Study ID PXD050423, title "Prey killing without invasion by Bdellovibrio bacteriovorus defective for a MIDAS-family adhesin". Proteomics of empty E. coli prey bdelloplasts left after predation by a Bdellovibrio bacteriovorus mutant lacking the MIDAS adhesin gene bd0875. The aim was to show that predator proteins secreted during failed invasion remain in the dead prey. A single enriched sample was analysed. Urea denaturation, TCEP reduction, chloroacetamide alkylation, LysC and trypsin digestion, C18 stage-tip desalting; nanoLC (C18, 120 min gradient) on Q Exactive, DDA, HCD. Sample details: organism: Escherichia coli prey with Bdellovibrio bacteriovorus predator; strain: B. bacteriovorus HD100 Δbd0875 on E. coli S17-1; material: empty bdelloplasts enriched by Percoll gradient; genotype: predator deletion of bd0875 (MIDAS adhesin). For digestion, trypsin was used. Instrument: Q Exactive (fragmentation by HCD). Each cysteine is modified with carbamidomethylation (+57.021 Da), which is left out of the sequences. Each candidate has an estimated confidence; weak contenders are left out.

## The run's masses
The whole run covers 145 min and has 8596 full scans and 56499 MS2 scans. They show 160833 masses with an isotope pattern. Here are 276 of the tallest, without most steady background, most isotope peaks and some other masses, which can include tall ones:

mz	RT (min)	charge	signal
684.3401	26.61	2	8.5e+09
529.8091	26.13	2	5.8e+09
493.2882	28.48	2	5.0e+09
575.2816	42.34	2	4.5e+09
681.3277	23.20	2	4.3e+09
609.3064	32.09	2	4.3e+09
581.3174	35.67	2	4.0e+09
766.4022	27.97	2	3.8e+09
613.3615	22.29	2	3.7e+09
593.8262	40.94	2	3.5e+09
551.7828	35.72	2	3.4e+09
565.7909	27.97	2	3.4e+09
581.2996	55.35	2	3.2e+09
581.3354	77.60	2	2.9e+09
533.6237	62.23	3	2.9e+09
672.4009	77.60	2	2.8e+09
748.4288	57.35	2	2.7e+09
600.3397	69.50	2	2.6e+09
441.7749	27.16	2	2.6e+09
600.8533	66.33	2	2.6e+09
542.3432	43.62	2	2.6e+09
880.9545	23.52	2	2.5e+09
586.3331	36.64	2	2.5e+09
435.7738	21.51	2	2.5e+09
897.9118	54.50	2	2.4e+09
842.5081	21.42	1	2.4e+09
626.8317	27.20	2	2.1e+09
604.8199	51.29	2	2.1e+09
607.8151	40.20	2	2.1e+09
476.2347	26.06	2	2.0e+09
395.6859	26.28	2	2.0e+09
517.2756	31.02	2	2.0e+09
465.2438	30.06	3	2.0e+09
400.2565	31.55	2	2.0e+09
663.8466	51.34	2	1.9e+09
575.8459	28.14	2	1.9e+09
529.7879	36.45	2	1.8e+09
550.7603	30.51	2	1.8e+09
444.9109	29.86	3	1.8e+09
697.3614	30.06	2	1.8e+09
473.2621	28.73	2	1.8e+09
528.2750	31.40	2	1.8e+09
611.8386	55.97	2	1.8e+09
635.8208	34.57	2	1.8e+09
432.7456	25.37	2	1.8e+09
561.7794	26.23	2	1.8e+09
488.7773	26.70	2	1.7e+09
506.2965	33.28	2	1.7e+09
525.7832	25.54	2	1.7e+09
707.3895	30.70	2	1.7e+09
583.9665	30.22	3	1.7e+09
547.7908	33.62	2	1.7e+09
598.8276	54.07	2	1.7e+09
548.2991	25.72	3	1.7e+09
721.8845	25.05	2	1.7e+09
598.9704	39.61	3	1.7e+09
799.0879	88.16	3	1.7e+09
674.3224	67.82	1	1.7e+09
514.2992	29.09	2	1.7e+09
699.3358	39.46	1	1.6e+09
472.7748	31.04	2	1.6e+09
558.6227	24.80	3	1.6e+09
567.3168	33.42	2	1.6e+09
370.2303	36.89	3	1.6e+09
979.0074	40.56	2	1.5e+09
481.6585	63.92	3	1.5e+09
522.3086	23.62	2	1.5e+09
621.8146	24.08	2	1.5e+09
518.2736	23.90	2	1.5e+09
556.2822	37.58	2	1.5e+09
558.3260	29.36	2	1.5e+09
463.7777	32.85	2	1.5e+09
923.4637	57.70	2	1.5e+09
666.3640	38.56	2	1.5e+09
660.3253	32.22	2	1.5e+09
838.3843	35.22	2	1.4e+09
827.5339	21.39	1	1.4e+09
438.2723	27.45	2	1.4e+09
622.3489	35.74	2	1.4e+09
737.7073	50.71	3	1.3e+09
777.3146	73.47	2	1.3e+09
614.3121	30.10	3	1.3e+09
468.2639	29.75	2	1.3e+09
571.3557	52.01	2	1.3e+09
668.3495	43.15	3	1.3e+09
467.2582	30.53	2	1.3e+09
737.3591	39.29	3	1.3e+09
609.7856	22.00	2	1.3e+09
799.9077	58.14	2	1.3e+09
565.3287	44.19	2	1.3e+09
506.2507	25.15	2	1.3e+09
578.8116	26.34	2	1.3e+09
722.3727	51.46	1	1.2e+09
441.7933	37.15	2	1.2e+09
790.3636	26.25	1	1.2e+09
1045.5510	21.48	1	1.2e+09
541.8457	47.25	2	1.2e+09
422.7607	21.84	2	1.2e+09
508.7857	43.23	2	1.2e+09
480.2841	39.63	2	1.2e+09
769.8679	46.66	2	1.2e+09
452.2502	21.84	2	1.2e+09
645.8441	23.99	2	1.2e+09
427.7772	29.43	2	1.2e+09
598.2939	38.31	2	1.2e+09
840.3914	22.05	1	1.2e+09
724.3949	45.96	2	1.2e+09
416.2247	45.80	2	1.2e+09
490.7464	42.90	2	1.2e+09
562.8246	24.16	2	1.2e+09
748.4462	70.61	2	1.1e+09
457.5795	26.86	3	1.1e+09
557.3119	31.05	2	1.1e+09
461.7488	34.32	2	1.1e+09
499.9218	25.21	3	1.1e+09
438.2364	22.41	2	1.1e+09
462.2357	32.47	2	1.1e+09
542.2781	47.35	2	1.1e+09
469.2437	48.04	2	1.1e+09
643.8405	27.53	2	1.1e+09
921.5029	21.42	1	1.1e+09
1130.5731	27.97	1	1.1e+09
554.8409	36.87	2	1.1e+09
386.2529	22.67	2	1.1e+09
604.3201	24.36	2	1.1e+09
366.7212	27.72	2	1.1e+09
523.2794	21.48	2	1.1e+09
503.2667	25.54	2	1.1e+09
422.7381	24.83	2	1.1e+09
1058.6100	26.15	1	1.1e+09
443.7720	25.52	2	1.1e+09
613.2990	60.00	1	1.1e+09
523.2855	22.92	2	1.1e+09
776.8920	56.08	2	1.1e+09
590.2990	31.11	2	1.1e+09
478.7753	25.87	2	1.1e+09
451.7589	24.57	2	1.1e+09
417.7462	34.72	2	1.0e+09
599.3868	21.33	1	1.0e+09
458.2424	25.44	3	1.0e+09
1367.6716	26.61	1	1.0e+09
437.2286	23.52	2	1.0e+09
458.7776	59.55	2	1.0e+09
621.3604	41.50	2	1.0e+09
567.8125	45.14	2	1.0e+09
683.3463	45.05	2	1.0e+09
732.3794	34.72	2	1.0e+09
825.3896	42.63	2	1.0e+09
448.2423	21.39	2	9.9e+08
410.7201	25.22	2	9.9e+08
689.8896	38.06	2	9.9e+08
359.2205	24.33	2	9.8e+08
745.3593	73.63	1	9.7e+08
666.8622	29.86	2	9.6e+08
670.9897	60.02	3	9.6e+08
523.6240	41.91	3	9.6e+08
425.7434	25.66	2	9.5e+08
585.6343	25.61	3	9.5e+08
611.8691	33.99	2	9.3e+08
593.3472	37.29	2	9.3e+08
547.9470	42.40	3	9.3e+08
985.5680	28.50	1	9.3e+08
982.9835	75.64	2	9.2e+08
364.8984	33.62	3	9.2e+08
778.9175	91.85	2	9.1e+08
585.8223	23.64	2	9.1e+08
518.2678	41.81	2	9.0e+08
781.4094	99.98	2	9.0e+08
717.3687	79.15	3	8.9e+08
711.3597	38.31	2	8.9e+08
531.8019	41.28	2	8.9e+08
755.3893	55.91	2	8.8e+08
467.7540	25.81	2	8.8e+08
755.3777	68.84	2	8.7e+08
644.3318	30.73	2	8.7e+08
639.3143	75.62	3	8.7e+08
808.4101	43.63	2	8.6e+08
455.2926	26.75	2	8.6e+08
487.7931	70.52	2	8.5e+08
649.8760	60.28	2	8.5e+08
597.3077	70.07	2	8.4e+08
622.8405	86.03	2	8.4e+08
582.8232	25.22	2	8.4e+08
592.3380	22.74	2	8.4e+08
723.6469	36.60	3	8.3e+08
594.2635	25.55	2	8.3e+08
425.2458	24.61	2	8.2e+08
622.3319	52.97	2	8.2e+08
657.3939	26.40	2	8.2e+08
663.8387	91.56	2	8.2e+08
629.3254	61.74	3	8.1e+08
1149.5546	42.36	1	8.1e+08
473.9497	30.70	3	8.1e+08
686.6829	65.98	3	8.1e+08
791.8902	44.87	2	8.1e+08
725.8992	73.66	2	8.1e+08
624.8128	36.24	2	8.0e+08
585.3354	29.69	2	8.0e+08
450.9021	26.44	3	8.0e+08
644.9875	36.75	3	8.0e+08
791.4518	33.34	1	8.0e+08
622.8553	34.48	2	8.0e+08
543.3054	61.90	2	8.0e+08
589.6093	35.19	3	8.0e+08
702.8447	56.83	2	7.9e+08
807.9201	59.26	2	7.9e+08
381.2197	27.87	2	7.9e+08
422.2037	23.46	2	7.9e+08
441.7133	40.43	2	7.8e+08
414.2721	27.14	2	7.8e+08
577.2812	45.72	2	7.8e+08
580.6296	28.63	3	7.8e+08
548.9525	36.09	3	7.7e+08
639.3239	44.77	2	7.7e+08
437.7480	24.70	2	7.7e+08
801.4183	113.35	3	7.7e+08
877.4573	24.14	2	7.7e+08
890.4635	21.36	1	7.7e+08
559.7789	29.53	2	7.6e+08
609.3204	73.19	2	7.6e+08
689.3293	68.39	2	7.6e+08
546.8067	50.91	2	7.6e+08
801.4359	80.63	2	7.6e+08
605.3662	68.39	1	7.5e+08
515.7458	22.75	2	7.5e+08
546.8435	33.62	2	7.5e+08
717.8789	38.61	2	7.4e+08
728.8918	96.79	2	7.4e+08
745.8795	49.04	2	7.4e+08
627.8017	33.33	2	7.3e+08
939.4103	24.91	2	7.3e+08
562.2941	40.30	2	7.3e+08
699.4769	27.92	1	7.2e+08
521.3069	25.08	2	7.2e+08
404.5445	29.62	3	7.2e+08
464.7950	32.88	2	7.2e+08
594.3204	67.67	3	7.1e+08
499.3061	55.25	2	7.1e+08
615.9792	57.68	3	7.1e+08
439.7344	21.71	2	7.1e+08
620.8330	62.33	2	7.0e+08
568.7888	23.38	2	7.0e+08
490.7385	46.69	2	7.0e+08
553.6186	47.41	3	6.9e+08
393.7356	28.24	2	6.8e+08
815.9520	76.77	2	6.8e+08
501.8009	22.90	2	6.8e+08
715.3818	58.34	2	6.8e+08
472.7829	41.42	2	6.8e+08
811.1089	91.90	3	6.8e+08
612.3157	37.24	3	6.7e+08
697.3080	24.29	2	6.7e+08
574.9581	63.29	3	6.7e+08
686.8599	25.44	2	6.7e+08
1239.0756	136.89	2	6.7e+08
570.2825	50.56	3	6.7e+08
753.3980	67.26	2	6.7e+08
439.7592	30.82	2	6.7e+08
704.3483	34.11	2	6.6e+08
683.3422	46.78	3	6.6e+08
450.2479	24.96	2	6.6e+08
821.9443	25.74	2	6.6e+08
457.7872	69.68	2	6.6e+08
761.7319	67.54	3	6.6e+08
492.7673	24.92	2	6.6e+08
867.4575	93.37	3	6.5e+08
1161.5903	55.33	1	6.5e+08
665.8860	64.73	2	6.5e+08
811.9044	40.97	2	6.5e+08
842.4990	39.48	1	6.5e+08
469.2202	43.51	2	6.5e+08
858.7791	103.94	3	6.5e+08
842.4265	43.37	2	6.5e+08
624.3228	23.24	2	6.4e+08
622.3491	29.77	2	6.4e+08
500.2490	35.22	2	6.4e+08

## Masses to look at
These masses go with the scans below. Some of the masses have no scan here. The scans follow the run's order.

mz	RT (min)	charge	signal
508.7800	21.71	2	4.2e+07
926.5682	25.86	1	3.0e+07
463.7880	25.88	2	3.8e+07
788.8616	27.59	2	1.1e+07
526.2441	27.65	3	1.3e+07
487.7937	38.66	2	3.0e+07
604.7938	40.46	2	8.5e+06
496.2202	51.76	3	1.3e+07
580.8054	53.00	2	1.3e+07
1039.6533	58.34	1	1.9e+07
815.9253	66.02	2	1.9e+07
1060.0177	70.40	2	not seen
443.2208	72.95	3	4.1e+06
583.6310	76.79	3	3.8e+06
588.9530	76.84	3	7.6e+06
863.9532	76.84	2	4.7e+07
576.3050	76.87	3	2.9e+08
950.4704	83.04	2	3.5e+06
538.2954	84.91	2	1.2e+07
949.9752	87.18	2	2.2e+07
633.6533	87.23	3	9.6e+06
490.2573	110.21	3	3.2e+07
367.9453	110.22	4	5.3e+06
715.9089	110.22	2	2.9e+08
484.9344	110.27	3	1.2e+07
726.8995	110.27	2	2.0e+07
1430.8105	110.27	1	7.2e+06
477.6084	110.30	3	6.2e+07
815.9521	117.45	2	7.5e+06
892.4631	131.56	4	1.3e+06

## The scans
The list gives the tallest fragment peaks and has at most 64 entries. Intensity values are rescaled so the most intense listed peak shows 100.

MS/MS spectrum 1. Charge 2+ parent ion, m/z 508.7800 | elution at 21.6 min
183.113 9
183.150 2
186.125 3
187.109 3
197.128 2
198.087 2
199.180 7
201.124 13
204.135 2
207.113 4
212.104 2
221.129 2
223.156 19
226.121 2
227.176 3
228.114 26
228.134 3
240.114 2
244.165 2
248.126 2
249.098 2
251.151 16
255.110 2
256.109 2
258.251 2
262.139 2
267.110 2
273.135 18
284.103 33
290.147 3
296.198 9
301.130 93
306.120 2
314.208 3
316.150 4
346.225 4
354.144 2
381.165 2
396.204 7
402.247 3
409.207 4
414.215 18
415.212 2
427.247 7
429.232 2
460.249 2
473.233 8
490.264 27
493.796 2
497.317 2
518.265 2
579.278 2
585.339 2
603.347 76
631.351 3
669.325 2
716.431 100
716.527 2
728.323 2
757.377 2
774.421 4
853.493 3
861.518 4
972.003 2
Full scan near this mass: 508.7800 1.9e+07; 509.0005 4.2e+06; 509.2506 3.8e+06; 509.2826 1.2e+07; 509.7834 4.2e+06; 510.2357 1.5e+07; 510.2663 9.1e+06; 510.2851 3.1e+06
Peak identities:
y5	603.35
y6 +I	716.43
y7 +H	853.49
y7++	427.25
b2 +YH	301.13
b3 +I	414.22
y5-H2O	585.34
b3-H2O	396.20
a2	273.14
int. HI-CO	223.16
int. HI	251.15
First choice: YHIQITNK (0.60) / YHIIQTNK (0.20)

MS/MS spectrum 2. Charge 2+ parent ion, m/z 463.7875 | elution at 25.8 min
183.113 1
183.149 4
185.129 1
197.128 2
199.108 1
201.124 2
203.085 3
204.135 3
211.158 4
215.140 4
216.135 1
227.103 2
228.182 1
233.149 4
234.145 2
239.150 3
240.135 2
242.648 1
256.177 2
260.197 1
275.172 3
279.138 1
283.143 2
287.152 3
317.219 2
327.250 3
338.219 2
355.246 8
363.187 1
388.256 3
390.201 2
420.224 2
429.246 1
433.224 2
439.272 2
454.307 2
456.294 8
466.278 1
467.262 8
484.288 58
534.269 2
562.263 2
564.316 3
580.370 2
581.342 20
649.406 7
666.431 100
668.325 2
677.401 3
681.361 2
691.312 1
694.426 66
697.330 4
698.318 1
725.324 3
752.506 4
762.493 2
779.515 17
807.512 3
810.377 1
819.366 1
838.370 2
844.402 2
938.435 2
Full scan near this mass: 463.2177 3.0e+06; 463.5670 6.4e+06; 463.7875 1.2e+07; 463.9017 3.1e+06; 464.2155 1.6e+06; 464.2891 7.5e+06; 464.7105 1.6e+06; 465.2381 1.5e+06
Peak identities:
y2 +IT	233.15
b2 +RV	256.18
b3 +V	355.25
b4 +E	484.29
b4++	242.65
b5 +P	581.34
b6 +L	694.43
b7 +I	807.51
y2-H2O	215.14
b2-NH3	239.15
b3-NH3	338.22
b4-H2O	466.28
b4-NH3	467.26
b5-NH3	564.32
b6-NH3	677.40
a2	228.18
a3	327.25
a4	456.29
a6	666.43
a7	779.52
int. EP-CO	199.11
int. EP	227.10
First choice: RVVEPLIT (0.99)

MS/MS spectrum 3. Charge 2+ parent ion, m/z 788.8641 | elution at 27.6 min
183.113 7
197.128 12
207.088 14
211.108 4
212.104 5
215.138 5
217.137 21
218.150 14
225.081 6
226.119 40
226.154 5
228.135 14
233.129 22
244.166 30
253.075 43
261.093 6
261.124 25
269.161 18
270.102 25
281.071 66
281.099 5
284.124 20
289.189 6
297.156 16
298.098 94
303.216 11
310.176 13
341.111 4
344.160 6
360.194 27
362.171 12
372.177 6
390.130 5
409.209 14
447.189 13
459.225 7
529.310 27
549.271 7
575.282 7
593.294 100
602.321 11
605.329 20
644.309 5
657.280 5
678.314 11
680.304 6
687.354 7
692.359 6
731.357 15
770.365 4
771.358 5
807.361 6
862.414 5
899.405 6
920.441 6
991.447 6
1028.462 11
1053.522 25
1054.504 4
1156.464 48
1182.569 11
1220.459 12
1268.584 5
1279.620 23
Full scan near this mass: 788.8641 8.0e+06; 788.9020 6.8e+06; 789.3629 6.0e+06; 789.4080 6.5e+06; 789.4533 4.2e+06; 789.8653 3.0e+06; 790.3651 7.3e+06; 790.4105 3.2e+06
Peak identities:
y2 +AK	218.15
y3 +A	289.19
y5 +ME	549.27
y6 +E	678.31
y7 +E	807.36
y8 +L	920.44
y10 +YV	1182.57
y11 +P	1279.62
b2 +CH	298.10
b5 +PYV	657.28
b6 +L	770.37
b7 +E	899.41
b8 +E	1028.46
a2	270.10
int. PYV	360.19
int. LEE	372.18
int. PYVLE	602.32
int. PYVLEE	731.36
First choice: CHPYVLEEMEAAK (0.99)

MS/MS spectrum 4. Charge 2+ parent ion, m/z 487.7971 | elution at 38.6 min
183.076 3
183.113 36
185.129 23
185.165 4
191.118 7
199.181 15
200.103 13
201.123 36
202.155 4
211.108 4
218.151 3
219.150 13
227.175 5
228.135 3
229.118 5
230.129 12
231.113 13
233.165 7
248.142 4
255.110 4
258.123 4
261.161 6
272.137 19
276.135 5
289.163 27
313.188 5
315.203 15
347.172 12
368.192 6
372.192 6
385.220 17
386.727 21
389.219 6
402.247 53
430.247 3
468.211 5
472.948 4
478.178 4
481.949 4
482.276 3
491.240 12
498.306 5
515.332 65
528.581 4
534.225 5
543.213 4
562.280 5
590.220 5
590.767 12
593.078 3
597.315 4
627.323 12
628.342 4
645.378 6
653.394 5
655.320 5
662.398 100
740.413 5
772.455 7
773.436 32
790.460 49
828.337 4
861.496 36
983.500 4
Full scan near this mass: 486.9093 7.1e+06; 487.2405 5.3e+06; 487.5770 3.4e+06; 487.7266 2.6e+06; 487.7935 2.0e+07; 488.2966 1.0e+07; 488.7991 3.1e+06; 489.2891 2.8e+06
Peak identities:
y2 +NR	289.16
y3 +L	402.25
y4 +L	515.33
y5 +F	662.40
y6 +Q	790.46
y7 +A	861.50
b2 +LA	185.13
b3 +Q	313.19
y2-NH3	272.14
y3-NH3	385.22
y4-NH3	498.31
y5-NH3	645.38
y6-NH3	773.44
int. LL-CO	199.18
int. AQ	200.10
int. LL	227.18
int. LN	228.14
int. FL-CO	233.17
int. QF-CO	248.14
int. FL	261.16
int. QF	276.14
int. AQF	347.17
int. QFL	389.22
First choice: LAQFLLNR (0.90)

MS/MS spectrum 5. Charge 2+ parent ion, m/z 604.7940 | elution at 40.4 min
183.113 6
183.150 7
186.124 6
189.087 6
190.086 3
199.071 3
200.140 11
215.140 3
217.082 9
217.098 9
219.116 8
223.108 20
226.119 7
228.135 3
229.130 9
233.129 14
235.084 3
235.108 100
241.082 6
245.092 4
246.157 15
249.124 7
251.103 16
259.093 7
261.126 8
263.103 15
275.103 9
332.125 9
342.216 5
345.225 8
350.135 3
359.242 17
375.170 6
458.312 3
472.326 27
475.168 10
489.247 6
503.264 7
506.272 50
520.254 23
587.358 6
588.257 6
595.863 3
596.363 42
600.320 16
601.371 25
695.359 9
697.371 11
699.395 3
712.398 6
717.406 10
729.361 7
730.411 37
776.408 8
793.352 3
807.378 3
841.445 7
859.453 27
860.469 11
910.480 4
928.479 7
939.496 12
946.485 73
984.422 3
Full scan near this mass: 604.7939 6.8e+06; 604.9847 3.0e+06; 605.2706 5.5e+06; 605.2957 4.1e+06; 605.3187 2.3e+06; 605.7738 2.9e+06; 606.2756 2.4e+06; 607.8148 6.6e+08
Peak identities:
y2 +AR	246.16
y3 +I	359.24
y4 +I	472.33
y5 +E	601.37
y6 +E	730.41
y7 +E	859.45
y8 +S	946.49
b2 +DF	263.10
b3 +S	350.14
y2-NH3	229.13
y3-NH3	342.22
y6-H2O	712.40
y7-H2O	841.45
y8-H2O	928.48
b2-H2O	245.09
b3-H2O	332.13
a2	235.11
int. SE-CO	189.09
int. SE-H2O	199.07
int. SE	217.08
int. EE-H2O	241.08
int. EE	259.09
int. SEEE	475.17
First choice: DFSEEEIIAR (0.99)

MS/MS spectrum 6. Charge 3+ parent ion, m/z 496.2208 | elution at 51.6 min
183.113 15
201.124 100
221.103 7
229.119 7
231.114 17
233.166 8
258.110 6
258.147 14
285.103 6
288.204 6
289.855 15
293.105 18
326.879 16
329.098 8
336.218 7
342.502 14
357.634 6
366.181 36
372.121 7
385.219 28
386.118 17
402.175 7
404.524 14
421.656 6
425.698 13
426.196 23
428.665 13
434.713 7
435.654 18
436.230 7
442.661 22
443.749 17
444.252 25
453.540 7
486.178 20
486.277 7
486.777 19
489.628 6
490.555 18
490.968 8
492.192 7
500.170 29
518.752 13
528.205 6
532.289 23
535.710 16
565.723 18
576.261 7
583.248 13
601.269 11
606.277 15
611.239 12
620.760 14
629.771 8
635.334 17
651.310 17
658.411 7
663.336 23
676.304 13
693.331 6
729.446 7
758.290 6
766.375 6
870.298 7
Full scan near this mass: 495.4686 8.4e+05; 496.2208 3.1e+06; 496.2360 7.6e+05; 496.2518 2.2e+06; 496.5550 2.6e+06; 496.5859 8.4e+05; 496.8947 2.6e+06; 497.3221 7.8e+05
Peak identities: no assignments
First choice: no reliable match

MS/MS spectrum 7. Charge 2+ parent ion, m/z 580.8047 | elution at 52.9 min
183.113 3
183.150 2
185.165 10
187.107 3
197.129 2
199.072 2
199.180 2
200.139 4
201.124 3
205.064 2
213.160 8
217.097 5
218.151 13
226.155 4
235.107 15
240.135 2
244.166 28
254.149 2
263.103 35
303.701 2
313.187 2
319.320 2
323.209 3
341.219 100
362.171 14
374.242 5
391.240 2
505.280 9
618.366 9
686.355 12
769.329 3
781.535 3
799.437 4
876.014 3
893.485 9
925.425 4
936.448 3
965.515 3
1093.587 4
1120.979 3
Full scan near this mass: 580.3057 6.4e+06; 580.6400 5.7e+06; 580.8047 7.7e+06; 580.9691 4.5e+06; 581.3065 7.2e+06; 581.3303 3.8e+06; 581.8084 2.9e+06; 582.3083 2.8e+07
Peak identities:
y2 +PK	244.17
y3 +P	341.22
y6 +VMD	686.36
y7 +I	799.44
b2 +FD	263.10
b3 +V	362.17
y2-H2O	226.16
y3-H2O	323.21
a2	235.11
int. VI-CO	185.17
int. VI	213.16
First choice: FDVIVMDPPK (0.99)

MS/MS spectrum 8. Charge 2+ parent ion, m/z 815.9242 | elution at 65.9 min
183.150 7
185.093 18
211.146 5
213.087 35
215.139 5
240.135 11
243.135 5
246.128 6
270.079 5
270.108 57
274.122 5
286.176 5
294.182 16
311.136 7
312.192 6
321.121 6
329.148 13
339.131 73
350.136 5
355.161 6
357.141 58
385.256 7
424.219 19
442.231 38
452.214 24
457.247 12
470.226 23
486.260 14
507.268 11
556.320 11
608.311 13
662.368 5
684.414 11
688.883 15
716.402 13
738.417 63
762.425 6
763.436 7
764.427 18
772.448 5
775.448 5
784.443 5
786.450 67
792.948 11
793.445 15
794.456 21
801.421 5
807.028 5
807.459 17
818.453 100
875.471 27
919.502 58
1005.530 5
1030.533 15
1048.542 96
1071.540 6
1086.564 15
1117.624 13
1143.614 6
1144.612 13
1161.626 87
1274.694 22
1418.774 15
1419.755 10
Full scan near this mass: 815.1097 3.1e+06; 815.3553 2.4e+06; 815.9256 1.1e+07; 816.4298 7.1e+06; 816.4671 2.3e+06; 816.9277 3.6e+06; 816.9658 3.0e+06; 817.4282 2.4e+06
Peak identities:
y4	507.27
y5 +T	608.31
y7 +PI	818.45
y8 +T	919.50
y9 +E	1048.54
y10 +I	1161.63
y13 +GSI	1418.77
b2 +PD	213.09
b3 +G	270.11
b4 +S	357.14
b5 +I	470.23
y7-NH3	801.42
y9-H2O	1030.53
y10-H2O	1143.61
b4-H2O	339.13
b5-H2O	452.21
b10-H2O	1005.53
a2	185.09
a4	329.15
a5	442.23
int. PI-CO	183.15
int. PI	211.15
int. IT	215.14
int. IE	243.14
int. ITA	286.18
int. TPI-H2O	294.18
int. TPI	312.19
First choice: PDGSIIETPITANFR (0.99)

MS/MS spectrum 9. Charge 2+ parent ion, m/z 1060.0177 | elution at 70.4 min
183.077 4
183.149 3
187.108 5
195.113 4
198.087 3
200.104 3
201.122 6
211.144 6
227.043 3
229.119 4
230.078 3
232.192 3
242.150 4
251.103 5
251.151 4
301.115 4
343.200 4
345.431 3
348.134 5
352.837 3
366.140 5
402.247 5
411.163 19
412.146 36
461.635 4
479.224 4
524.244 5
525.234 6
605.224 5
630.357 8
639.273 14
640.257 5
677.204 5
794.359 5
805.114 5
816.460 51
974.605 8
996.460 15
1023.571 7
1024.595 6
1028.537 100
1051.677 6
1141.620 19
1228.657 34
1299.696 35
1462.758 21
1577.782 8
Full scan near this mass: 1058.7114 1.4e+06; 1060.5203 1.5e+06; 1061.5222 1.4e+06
Peak identities:
y3 +QVR	402.25
y5 +VE	630.36
y7 +SV	816.46
y9 +PD	1028.54
y10 +L	1141.62
y11 +S	1228.66
y12 +A	1299.70
y13 +Y	1462.76
y14 +D	1577.78
b2 +QA	200.10
b2-NH3	183.08
b4-H2O	411.16
b4-NH3	412.15
b5-H2O	524.24
b5-NH3	525.23
b6-H2O	639.27
b6-NH3	640.26
int. LP-CO	183.15
int. SV	187.11
int. SL	201.12
int. LP	211.14
int. DL	229.12
int. ND	230.08
int. AND	301.12
First choice: QANDLDYASLPDSVVEQVR (0.99)

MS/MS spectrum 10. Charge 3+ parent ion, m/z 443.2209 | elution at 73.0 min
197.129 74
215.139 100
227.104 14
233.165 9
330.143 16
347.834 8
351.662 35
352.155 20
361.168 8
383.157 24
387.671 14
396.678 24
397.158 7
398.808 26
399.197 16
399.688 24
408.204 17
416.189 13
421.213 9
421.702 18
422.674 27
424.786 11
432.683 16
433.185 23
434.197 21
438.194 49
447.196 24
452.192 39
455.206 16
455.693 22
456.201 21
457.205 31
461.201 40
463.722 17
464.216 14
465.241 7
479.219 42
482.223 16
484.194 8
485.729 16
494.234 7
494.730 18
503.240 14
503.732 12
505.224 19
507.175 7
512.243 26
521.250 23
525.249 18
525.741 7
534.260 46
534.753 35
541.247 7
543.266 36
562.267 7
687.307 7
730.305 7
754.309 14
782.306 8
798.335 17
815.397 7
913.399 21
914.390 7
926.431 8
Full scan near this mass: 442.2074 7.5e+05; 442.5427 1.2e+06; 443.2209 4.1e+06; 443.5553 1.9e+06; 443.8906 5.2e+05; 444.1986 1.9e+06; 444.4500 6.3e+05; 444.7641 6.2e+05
Peak identities: no assignments
First choice: unassigned

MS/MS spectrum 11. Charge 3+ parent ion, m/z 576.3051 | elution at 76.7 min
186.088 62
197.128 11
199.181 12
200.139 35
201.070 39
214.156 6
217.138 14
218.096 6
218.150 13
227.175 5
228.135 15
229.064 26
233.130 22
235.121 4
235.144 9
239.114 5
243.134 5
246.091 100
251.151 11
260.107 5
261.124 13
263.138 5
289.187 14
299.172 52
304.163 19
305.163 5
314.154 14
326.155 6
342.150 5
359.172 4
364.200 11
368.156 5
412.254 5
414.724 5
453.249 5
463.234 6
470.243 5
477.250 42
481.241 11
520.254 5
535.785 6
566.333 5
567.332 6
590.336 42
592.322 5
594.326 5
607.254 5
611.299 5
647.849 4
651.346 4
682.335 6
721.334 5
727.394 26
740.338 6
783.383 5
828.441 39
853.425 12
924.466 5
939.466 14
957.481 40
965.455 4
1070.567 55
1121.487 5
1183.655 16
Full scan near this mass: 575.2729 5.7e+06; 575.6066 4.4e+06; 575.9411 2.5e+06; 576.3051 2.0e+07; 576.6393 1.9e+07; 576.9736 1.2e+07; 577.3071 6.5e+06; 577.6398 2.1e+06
Peak identities:
y2 +AK	218.15
y3 +A	289.19
y5 +GM	477.25
y6 +L	590.34
y7 +H	727.39
y7++	364.20
y8 +T	828.44
y8++	414.72
y9 +E	957.48
y10 +L	1070.57
y10++	535.79
y11 +I	1183.66
b2 +MN	246.09
b3 +I	359.17
y2-H2O	200.14
y9-H2O	939.47
y9-H2O++	470.24
y12-NH3++	647.85
b2-NH3	229.06
b3-NH3	342.15
a2	218.10
int. GQ	186.09
int. IL-CO	199.18
int. IL	227.18
int. NI	228.14
int. TH	239.11
int. LE	243.13
int. HL	251.15
int. GMA	260.11
int. IGQ	299.17
int. ETH	368.16
int. IGQI	412.25
int. LETH	481.24
First choice: MNIGQILETHLGMAAK (0.99)

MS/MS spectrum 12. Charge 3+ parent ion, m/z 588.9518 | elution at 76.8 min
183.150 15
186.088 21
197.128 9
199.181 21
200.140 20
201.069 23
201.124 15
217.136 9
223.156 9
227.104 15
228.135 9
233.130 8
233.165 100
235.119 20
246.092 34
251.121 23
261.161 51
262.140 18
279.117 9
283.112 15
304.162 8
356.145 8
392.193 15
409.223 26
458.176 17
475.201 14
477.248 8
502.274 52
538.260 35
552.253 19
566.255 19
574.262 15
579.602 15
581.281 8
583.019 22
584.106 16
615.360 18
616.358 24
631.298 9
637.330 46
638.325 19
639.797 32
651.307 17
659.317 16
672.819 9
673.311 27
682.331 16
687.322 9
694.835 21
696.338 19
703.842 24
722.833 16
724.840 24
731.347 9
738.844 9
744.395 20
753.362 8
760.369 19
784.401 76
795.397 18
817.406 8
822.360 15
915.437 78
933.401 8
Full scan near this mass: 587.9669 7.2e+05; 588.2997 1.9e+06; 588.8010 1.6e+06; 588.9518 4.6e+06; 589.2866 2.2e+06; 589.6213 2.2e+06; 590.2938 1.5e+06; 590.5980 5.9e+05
Peak identities:
y5	477.25
y13++	703.84
y15++ +NI	817.41
b2 +MN	246.09
b12++	673.31
b13++ +M	738.84
y2-H2O	200.14
y2-NH3	201.12
y13-H2O++	694.84
First choice: MNIGQILETHLGMAAK and a calcium ion in place of two protons (+37.947 Da), position not fixed by the fragments (0.40)

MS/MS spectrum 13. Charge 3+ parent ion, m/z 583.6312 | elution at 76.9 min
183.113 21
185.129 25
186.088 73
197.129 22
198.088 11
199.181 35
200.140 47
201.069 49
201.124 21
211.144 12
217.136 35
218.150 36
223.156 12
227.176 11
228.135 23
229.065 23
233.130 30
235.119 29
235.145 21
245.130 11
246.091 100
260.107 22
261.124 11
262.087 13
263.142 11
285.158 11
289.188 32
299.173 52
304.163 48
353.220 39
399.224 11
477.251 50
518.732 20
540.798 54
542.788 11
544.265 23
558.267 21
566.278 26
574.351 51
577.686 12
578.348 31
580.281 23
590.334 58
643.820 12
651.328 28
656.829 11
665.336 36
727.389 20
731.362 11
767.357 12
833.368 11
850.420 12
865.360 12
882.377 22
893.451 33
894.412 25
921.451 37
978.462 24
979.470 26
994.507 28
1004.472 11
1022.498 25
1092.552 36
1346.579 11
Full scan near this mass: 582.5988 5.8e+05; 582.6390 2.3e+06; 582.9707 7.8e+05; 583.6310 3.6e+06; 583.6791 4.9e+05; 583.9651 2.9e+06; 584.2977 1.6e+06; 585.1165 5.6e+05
Compared with scan 11, the neutral mass is about 21.98 Da heavier. Shared peaks include that scan's b2, y2, y3, y5, y6 and y7. Shifted by that mass: that scan's y9 to 979.47, y10 to 1092.55.
Peak identities:
y2 +AK	218.15
y3 +A	289.19
y5 +GM	477.25
y6 +L	590.33
y7 +H	727.39
y9 +E[Cation:Na]T	979.47
y10 +L	1092.55
b2 +MN	246.09
b8	921.45
b9 +T	1022.50
b10++ +H	580.28
b12++ +LG	665.34
y2-H2O	200.14
y2-NH3	201.12
b2-NH3	229.07
a8	893.45
a9	994.51
int. GMA	260.11
int. NIG	285.16
int. IGQ	299.17
First choice: MNIGQILETHLGMAAK with a sodium ion in place of a proton (+21.982 Da) (unlocalised) (0.90)

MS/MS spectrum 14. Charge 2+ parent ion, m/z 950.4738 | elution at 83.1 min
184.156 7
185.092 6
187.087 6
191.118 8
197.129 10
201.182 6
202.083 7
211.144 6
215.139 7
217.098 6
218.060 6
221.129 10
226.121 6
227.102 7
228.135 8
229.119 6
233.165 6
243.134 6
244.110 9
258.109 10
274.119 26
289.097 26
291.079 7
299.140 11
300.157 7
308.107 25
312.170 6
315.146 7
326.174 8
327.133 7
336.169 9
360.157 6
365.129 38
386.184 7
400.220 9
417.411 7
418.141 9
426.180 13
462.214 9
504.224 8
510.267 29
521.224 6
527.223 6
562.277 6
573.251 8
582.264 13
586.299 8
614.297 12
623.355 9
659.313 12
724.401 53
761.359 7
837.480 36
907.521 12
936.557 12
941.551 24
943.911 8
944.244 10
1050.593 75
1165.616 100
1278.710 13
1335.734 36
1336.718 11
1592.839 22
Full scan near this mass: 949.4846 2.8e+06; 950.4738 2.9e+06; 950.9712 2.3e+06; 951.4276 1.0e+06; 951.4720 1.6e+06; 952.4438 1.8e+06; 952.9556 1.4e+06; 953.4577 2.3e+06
Peak identities:
y4	510.27
y5 +L	623.36
y6 +T	724.40
y7 +I	837.48
y8 +V	936.56
y9 +N	1050.59
y10 +N[Deamidated]	1165.62
y11 +L	1278.71
y12 +G	1335.73
y15 +GAE	1592.84
b2 +FC	308.11
b3 +G	365.13
int. IT-H2O	197.13
int. IT	215.14
int. CG	218.06
int. LN[Deamidated]	229.12
int. GAE	258.11
int. CGA	289.10
int. EGL	300.16
int. CGAE	418.14
First choice: FCGAEGLN[Deamidated]NVITLSTFR (0.90)

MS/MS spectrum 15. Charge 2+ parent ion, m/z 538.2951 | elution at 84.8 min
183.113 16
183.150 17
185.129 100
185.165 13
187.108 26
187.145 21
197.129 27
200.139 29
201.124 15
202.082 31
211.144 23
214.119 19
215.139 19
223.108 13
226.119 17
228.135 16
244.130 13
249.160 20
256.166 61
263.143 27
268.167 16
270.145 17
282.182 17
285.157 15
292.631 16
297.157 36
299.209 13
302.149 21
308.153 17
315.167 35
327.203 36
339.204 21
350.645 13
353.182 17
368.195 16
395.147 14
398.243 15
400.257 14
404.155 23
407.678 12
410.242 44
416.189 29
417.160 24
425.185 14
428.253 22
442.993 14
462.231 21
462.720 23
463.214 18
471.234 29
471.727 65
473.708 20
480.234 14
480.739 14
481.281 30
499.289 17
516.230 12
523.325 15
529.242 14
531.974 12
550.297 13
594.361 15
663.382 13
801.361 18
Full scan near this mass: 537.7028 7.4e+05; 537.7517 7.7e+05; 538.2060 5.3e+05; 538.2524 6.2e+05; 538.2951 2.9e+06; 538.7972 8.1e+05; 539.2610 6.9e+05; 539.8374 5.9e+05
Peak identities:
y2 +LM	263.14
b2 +AL	185.13
b3 +A	256.17
b4 +A	327.20
b5 +A	398.24
b6 +T	499.29
b6-H2O	481.28
b7-H2O	594.36
a4	299.21
int. AAA	214.12
int. AAT-H2O	226.12
int. AAT	244.13
int. LSN-H2O	297.16
int. LSN	315.17
int. LSNL	428.25
First choice: ALAAATLSNLM (0.99)

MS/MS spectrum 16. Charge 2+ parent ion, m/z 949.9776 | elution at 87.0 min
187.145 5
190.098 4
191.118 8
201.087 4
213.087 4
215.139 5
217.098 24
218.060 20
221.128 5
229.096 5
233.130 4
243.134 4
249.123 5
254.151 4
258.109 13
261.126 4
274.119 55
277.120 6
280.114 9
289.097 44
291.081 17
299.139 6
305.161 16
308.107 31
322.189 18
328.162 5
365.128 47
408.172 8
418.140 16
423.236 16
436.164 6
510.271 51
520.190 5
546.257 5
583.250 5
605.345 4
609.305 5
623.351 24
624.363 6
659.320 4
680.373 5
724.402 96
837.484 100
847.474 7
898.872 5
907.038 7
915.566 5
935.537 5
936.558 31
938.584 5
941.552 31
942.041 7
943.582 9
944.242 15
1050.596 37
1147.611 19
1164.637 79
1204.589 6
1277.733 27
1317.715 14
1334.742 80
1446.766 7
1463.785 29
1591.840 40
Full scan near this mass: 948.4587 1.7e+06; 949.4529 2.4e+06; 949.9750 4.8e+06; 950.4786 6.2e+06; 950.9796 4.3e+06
Against scan 14, the neutral mass is about 0.99 Da lighter. Recurring here: scan 14's b2, b3, y4, y5, y6, y7, y8 and y9. Shifted by that mass: scan 14's y10 to 1164.64, y11 to 1277.73, y12 to 1334.74, y15 to 1591.84.
Peak identities:
y2 +FR	322.19
y3 +T	423.24
y4 +S	510.27
y5 +L	623.35
y6 +T	724.40
y7 +I	837.48
y8 +V	936.56
y9 +N	1050.60
y10 +N	1164.64
y11 +L	1277.73
y12 +G	1334.74
y13 +E	1463.79
y15 +GA	1591.84
b2 +FC	308.11
b3 +G	365.13
b4 +A	436.16
y2-NH3	305.16
y5-H2O	605.35
y10-NH3	1147.61
y12-NH3	1317.72
y13-NH3	1446.77
a2	280.11
a4	408.17
int. IT-CO	187.15
int. AE	201.09
int. IT	215.14
int. CG	218.06
int. TF-CO	221.13
int. NN	229.10
int. TF	249.12
int. GAE	258.11
int. CGA	289.10
int. NNV	328.16
int. CGAE	418.14
First choice: FCGAEGLNNVITLSTFR (0.99)

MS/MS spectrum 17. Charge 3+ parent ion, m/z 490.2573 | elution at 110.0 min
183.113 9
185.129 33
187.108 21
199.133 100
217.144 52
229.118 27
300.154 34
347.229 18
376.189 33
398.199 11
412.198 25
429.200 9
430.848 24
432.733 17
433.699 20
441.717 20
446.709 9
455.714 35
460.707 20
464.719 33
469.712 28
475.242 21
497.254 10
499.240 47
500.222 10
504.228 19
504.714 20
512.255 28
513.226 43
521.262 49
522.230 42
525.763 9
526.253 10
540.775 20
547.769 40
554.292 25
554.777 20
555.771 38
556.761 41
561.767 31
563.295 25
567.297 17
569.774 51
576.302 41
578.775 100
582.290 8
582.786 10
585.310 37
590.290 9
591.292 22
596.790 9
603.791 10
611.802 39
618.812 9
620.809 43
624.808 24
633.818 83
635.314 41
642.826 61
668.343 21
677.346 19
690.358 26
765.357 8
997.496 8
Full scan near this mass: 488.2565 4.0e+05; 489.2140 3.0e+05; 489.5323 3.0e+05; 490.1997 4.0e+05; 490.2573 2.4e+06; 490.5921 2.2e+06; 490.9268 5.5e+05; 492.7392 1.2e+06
Peak identities: no assignments
First choice: no confident match

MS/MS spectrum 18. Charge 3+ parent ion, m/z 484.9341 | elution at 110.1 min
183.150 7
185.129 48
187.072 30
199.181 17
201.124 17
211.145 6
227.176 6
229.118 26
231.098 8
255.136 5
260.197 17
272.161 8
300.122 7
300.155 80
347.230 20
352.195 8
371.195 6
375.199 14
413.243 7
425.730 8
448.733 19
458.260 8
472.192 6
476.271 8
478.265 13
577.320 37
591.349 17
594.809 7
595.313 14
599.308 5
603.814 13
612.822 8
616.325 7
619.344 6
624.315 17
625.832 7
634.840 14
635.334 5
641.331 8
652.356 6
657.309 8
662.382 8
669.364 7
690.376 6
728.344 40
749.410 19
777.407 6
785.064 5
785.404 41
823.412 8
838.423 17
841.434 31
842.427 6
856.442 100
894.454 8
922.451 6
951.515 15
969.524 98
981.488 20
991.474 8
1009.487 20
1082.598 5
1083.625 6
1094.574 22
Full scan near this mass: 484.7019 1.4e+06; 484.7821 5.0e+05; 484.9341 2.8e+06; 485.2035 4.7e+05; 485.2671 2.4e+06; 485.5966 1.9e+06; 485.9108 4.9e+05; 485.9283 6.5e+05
Peak identities:
y2 +LK	260.20
y3 +S	347.23
y5 +TE[Cation:Na]	599.31
y7 +SV	785.40
y8 +A	856.44
y9 +I	969.52
y10 +I	1082.60
y11++ +A	577.32
y12++ +D	634.84
b2 +AL	185.13
b3 +D	300.16
b4 +A	371.20
y8-H2O	838.42
y9-H2O	951.52
y12-H2O++	625.83
a3	272.16
int. DA	187.07
int. II-CO	199.18
int. VT	201.12
int. II	227.18
int. LD	229.12
int. LDAI	413.24
First choice: ALDAIIASVTESLK, carrying a sodium ion in place of a proton (+21.982 Da) at an undetermined site (0.90)

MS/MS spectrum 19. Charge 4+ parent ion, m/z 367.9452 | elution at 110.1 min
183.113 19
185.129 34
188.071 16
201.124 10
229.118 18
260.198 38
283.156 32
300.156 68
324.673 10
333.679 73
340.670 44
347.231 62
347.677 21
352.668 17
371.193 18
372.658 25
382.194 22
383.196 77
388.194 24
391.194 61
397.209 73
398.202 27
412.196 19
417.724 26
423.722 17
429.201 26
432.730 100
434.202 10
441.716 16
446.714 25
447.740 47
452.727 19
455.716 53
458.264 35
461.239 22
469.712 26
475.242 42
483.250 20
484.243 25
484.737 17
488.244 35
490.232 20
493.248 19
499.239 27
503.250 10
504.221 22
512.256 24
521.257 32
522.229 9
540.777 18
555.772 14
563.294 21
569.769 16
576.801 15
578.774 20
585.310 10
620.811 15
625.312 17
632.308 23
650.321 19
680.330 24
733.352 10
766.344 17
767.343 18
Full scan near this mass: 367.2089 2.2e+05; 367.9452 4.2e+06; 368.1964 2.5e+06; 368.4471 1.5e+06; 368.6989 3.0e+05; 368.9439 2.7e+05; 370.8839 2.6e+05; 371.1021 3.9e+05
Peak identities:
y2 +LK	260.20
y3 +S	347.23
y9++	493.25
y11++ +AI	585.31
b2 +AL	185.13
b3 +D	300.16
b4 +A	371.19
y9-H2O++	484.24
y9-NH3++	484.74
y11-NH3++	576.80
First choice: ALDAIIASVTESLK + a calcium ion in place of two protons (+37.947 Da) (site open) (0.40)

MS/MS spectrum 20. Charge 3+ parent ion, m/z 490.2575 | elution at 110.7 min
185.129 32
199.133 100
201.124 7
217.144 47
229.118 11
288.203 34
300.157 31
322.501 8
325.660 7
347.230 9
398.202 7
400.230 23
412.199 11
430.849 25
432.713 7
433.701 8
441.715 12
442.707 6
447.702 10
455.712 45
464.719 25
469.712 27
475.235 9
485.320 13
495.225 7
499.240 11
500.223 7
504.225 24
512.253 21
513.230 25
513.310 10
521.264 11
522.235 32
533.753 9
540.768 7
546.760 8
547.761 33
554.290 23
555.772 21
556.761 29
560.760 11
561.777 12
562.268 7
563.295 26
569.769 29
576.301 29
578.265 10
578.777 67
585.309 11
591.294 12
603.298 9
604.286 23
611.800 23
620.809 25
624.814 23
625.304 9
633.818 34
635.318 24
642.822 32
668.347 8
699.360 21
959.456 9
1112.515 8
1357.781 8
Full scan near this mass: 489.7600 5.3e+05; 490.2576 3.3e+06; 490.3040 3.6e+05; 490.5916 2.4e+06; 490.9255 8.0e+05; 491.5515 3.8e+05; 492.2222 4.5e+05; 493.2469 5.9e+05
Peak identities: no assignments
First choice: no confident match

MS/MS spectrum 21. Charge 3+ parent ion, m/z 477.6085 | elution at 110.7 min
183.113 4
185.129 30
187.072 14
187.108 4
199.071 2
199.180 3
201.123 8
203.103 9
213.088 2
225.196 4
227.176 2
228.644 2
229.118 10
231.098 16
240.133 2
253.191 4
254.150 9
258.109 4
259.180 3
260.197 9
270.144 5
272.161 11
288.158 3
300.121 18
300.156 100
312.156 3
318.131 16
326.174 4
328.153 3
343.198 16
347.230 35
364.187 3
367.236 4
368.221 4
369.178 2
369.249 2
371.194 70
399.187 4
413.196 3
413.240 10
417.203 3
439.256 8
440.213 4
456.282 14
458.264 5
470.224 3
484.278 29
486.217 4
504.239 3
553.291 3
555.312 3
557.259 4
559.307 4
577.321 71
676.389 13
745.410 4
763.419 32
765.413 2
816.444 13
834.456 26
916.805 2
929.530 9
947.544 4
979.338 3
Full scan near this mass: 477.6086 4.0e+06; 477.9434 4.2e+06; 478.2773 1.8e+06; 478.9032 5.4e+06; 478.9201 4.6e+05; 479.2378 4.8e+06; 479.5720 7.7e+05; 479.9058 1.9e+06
Compared with scan 18, the neutral mass is about 21.98 Da lighter. Recurring here: that scan's b2, b3, b4, y2 and y3. Shifted by that mass: that scan's y5 to 577.32, y7 to 763.42, y8 to 834.46, y9 to 947.54.
Peak identities:
y2 +LK	260.20
y3 +S	347.23
y5 +TE	577.32
y6 +V	676.39
y7 +S	763.42
y8 +A	834.46
y9 +I	947.54
b2 +AL	185.13
b3 +D	300.16
b4 +A	371.19
b5 +I	484.28
y4-H2O	458.26
y5-H2O	559.31
y7-H2O	745.41
y8-H2O	816.44
y9-H2O	929.53
a3	272.16
a4	343.20
a5	456.28
int. VT-H2O	183.11
int. DA	187.07
int. SV	187.11
int. II-CO	199.18
int. VT	201.12
int. TE-CO	203.10
int. TE-H2O	213.09
int. II	227.18
int. LD	229.12
int. TE	231.10
int. SVT-H2O	270.14
int. SVT	288.16
int. TES-H2O	300.12
int. TES	318.13
int. AIIA	369.25
int. LDAI	413.24
First choice: ALDAIIASVTESLK (0.99)

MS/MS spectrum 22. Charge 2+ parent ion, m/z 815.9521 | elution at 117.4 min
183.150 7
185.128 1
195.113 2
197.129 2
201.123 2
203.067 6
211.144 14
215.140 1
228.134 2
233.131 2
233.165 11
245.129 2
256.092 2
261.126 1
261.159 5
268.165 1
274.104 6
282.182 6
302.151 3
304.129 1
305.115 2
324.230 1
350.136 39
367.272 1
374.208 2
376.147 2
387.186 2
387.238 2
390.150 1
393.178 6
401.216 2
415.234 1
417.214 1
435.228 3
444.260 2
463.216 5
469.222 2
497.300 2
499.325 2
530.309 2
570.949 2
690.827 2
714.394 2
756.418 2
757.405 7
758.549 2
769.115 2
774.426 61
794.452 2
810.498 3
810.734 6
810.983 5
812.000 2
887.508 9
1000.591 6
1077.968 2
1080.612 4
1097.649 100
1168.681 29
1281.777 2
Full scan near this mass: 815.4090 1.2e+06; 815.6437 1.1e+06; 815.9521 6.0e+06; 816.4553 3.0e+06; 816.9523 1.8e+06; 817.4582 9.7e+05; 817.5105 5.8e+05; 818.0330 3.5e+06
Peak identities:
y6	530.31
y8 +PF	774.43
y9 +I	887.51
y9++	444.26
y10 +L	1000.59
y11 +P	1097.65
y12 +A	1168.68
y13 +I	1281.78
b2 +SD	203.07
b3 +F	350.14
b4 +I	463.22
y8-NH3	757.41
y11-NH3	1080.61
a4	435.23
int. PL-CO	183.15
int. IA	185.13
int. PL	211.14
int. GLG	228.13
int. FI-CO	233.17
int. PF	245.13
int. FI	261.16
int. IAP	282.18
int. PFG	302.15
int. PLI	324.23
int. IPFG	415.23
First choice: SDFIAPLIPFGLGAGR (0.99)

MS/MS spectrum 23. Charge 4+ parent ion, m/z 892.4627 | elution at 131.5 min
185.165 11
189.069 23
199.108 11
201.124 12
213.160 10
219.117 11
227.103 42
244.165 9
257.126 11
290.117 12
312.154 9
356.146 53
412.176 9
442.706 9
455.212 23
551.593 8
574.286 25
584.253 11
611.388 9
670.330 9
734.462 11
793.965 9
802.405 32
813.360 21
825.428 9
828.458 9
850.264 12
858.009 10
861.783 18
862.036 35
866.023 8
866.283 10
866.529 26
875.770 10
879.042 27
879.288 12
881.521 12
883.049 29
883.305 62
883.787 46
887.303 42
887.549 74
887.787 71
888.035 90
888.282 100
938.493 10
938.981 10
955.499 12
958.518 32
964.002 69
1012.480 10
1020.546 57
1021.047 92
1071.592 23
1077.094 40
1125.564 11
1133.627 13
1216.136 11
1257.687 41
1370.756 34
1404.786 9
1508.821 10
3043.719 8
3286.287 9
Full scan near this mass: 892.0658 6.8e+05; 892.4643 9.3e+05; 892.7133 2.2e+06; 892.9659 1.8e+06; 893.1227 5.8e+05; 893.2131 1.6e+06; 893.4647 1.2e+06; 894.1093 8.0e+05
Peak identities:
y7	802.41
y8 +R	958.52
y9 +L	1071.59
y10 +W	1257.69
y11 +L	1370.76
y16++	964.00
y17++ +L	1020.55
y18++ +I	1077.09
y19++ +I	1133.63
b2 +GM	189.07
b3 +T	290.12
y16-NH3++	955.50
int. GAQ	257.13
int. PEE	356.15
int. PEEV	455.21
int. PEEVE	584.25
y17++ isotope	1021.05
First choice: GMTPEEVEATGAQIILGNTFHLWLRPGQEIMK (0.90)

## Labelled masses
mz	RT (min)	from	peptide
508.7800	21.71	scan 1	YHIQITNK (uncertain)
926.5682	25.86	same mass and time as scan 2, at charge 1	RVVEPLIT
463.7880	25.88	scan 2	RVVEPLIT
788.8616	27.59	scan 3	CHPYVLEEMEAAK
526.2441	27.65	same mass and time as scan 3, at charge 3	CHPYVLEEMEAAK
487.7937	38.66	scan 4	LAQFLLNR
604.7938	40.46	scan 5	DFSEEEIIAR
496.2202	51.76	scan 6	no label
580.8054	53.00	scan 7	FDVIVMDPPK
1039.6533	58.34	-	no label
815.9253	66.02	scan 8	PDGSIIETPITANFR
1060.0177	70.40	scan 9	QANDLDYASLPDSVVEQVR
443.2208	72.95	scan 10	no label
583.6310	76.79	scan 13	MNIGQILETHLGMAAK + a sodium ion in place of a proton (+21.982 Da) (site open)
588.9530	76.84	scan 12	MNIGQILETHLGMAAK with a calcium ion in place of two protons (+37.947 Da) (unlocalised) (only a guess)
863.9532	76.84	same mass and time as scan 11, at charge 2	MNIGQILETHLGMAAK
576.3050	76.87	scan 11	MNIGQILETHLGMAAK
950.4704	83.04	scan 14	FCGAEGLN[Deamidated]NVITLSTFR
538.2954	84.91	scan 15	ALAAATLSNLM
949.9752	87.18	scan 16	FCGAEGLNNVITLSTFR
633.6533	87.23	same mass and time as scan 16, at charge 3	FCGAEGLNNVITLSTFR
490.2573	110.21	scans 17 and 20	no label
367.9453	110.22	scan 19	ALDAIIASVTESLK with a calcium ion in place of two protons (+37.947 Da) (unlocalised) (only a guess)
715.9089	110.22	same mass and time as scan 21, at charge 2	ALDAIIASVTESLK
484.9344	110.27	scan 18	ALDAIIASVTESLK with a sodium ion in place of a proton (+21.982 Da) (unlocalised)
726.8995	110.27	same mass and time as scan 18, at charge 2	ALDAIIASVTESLK plus a sodium ion in place of a proton (+21.982 Da), site not determined
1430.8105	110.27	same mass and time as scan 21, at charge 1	ALDAIIASVTESLK
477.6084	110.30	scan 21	ALDAIIASVTESLK
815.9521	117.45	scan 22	SDFIAPLIPFGLGAGR
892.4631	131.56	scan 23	GMTPEEVEATGAQIILGNTFHLWLRPGQEIMK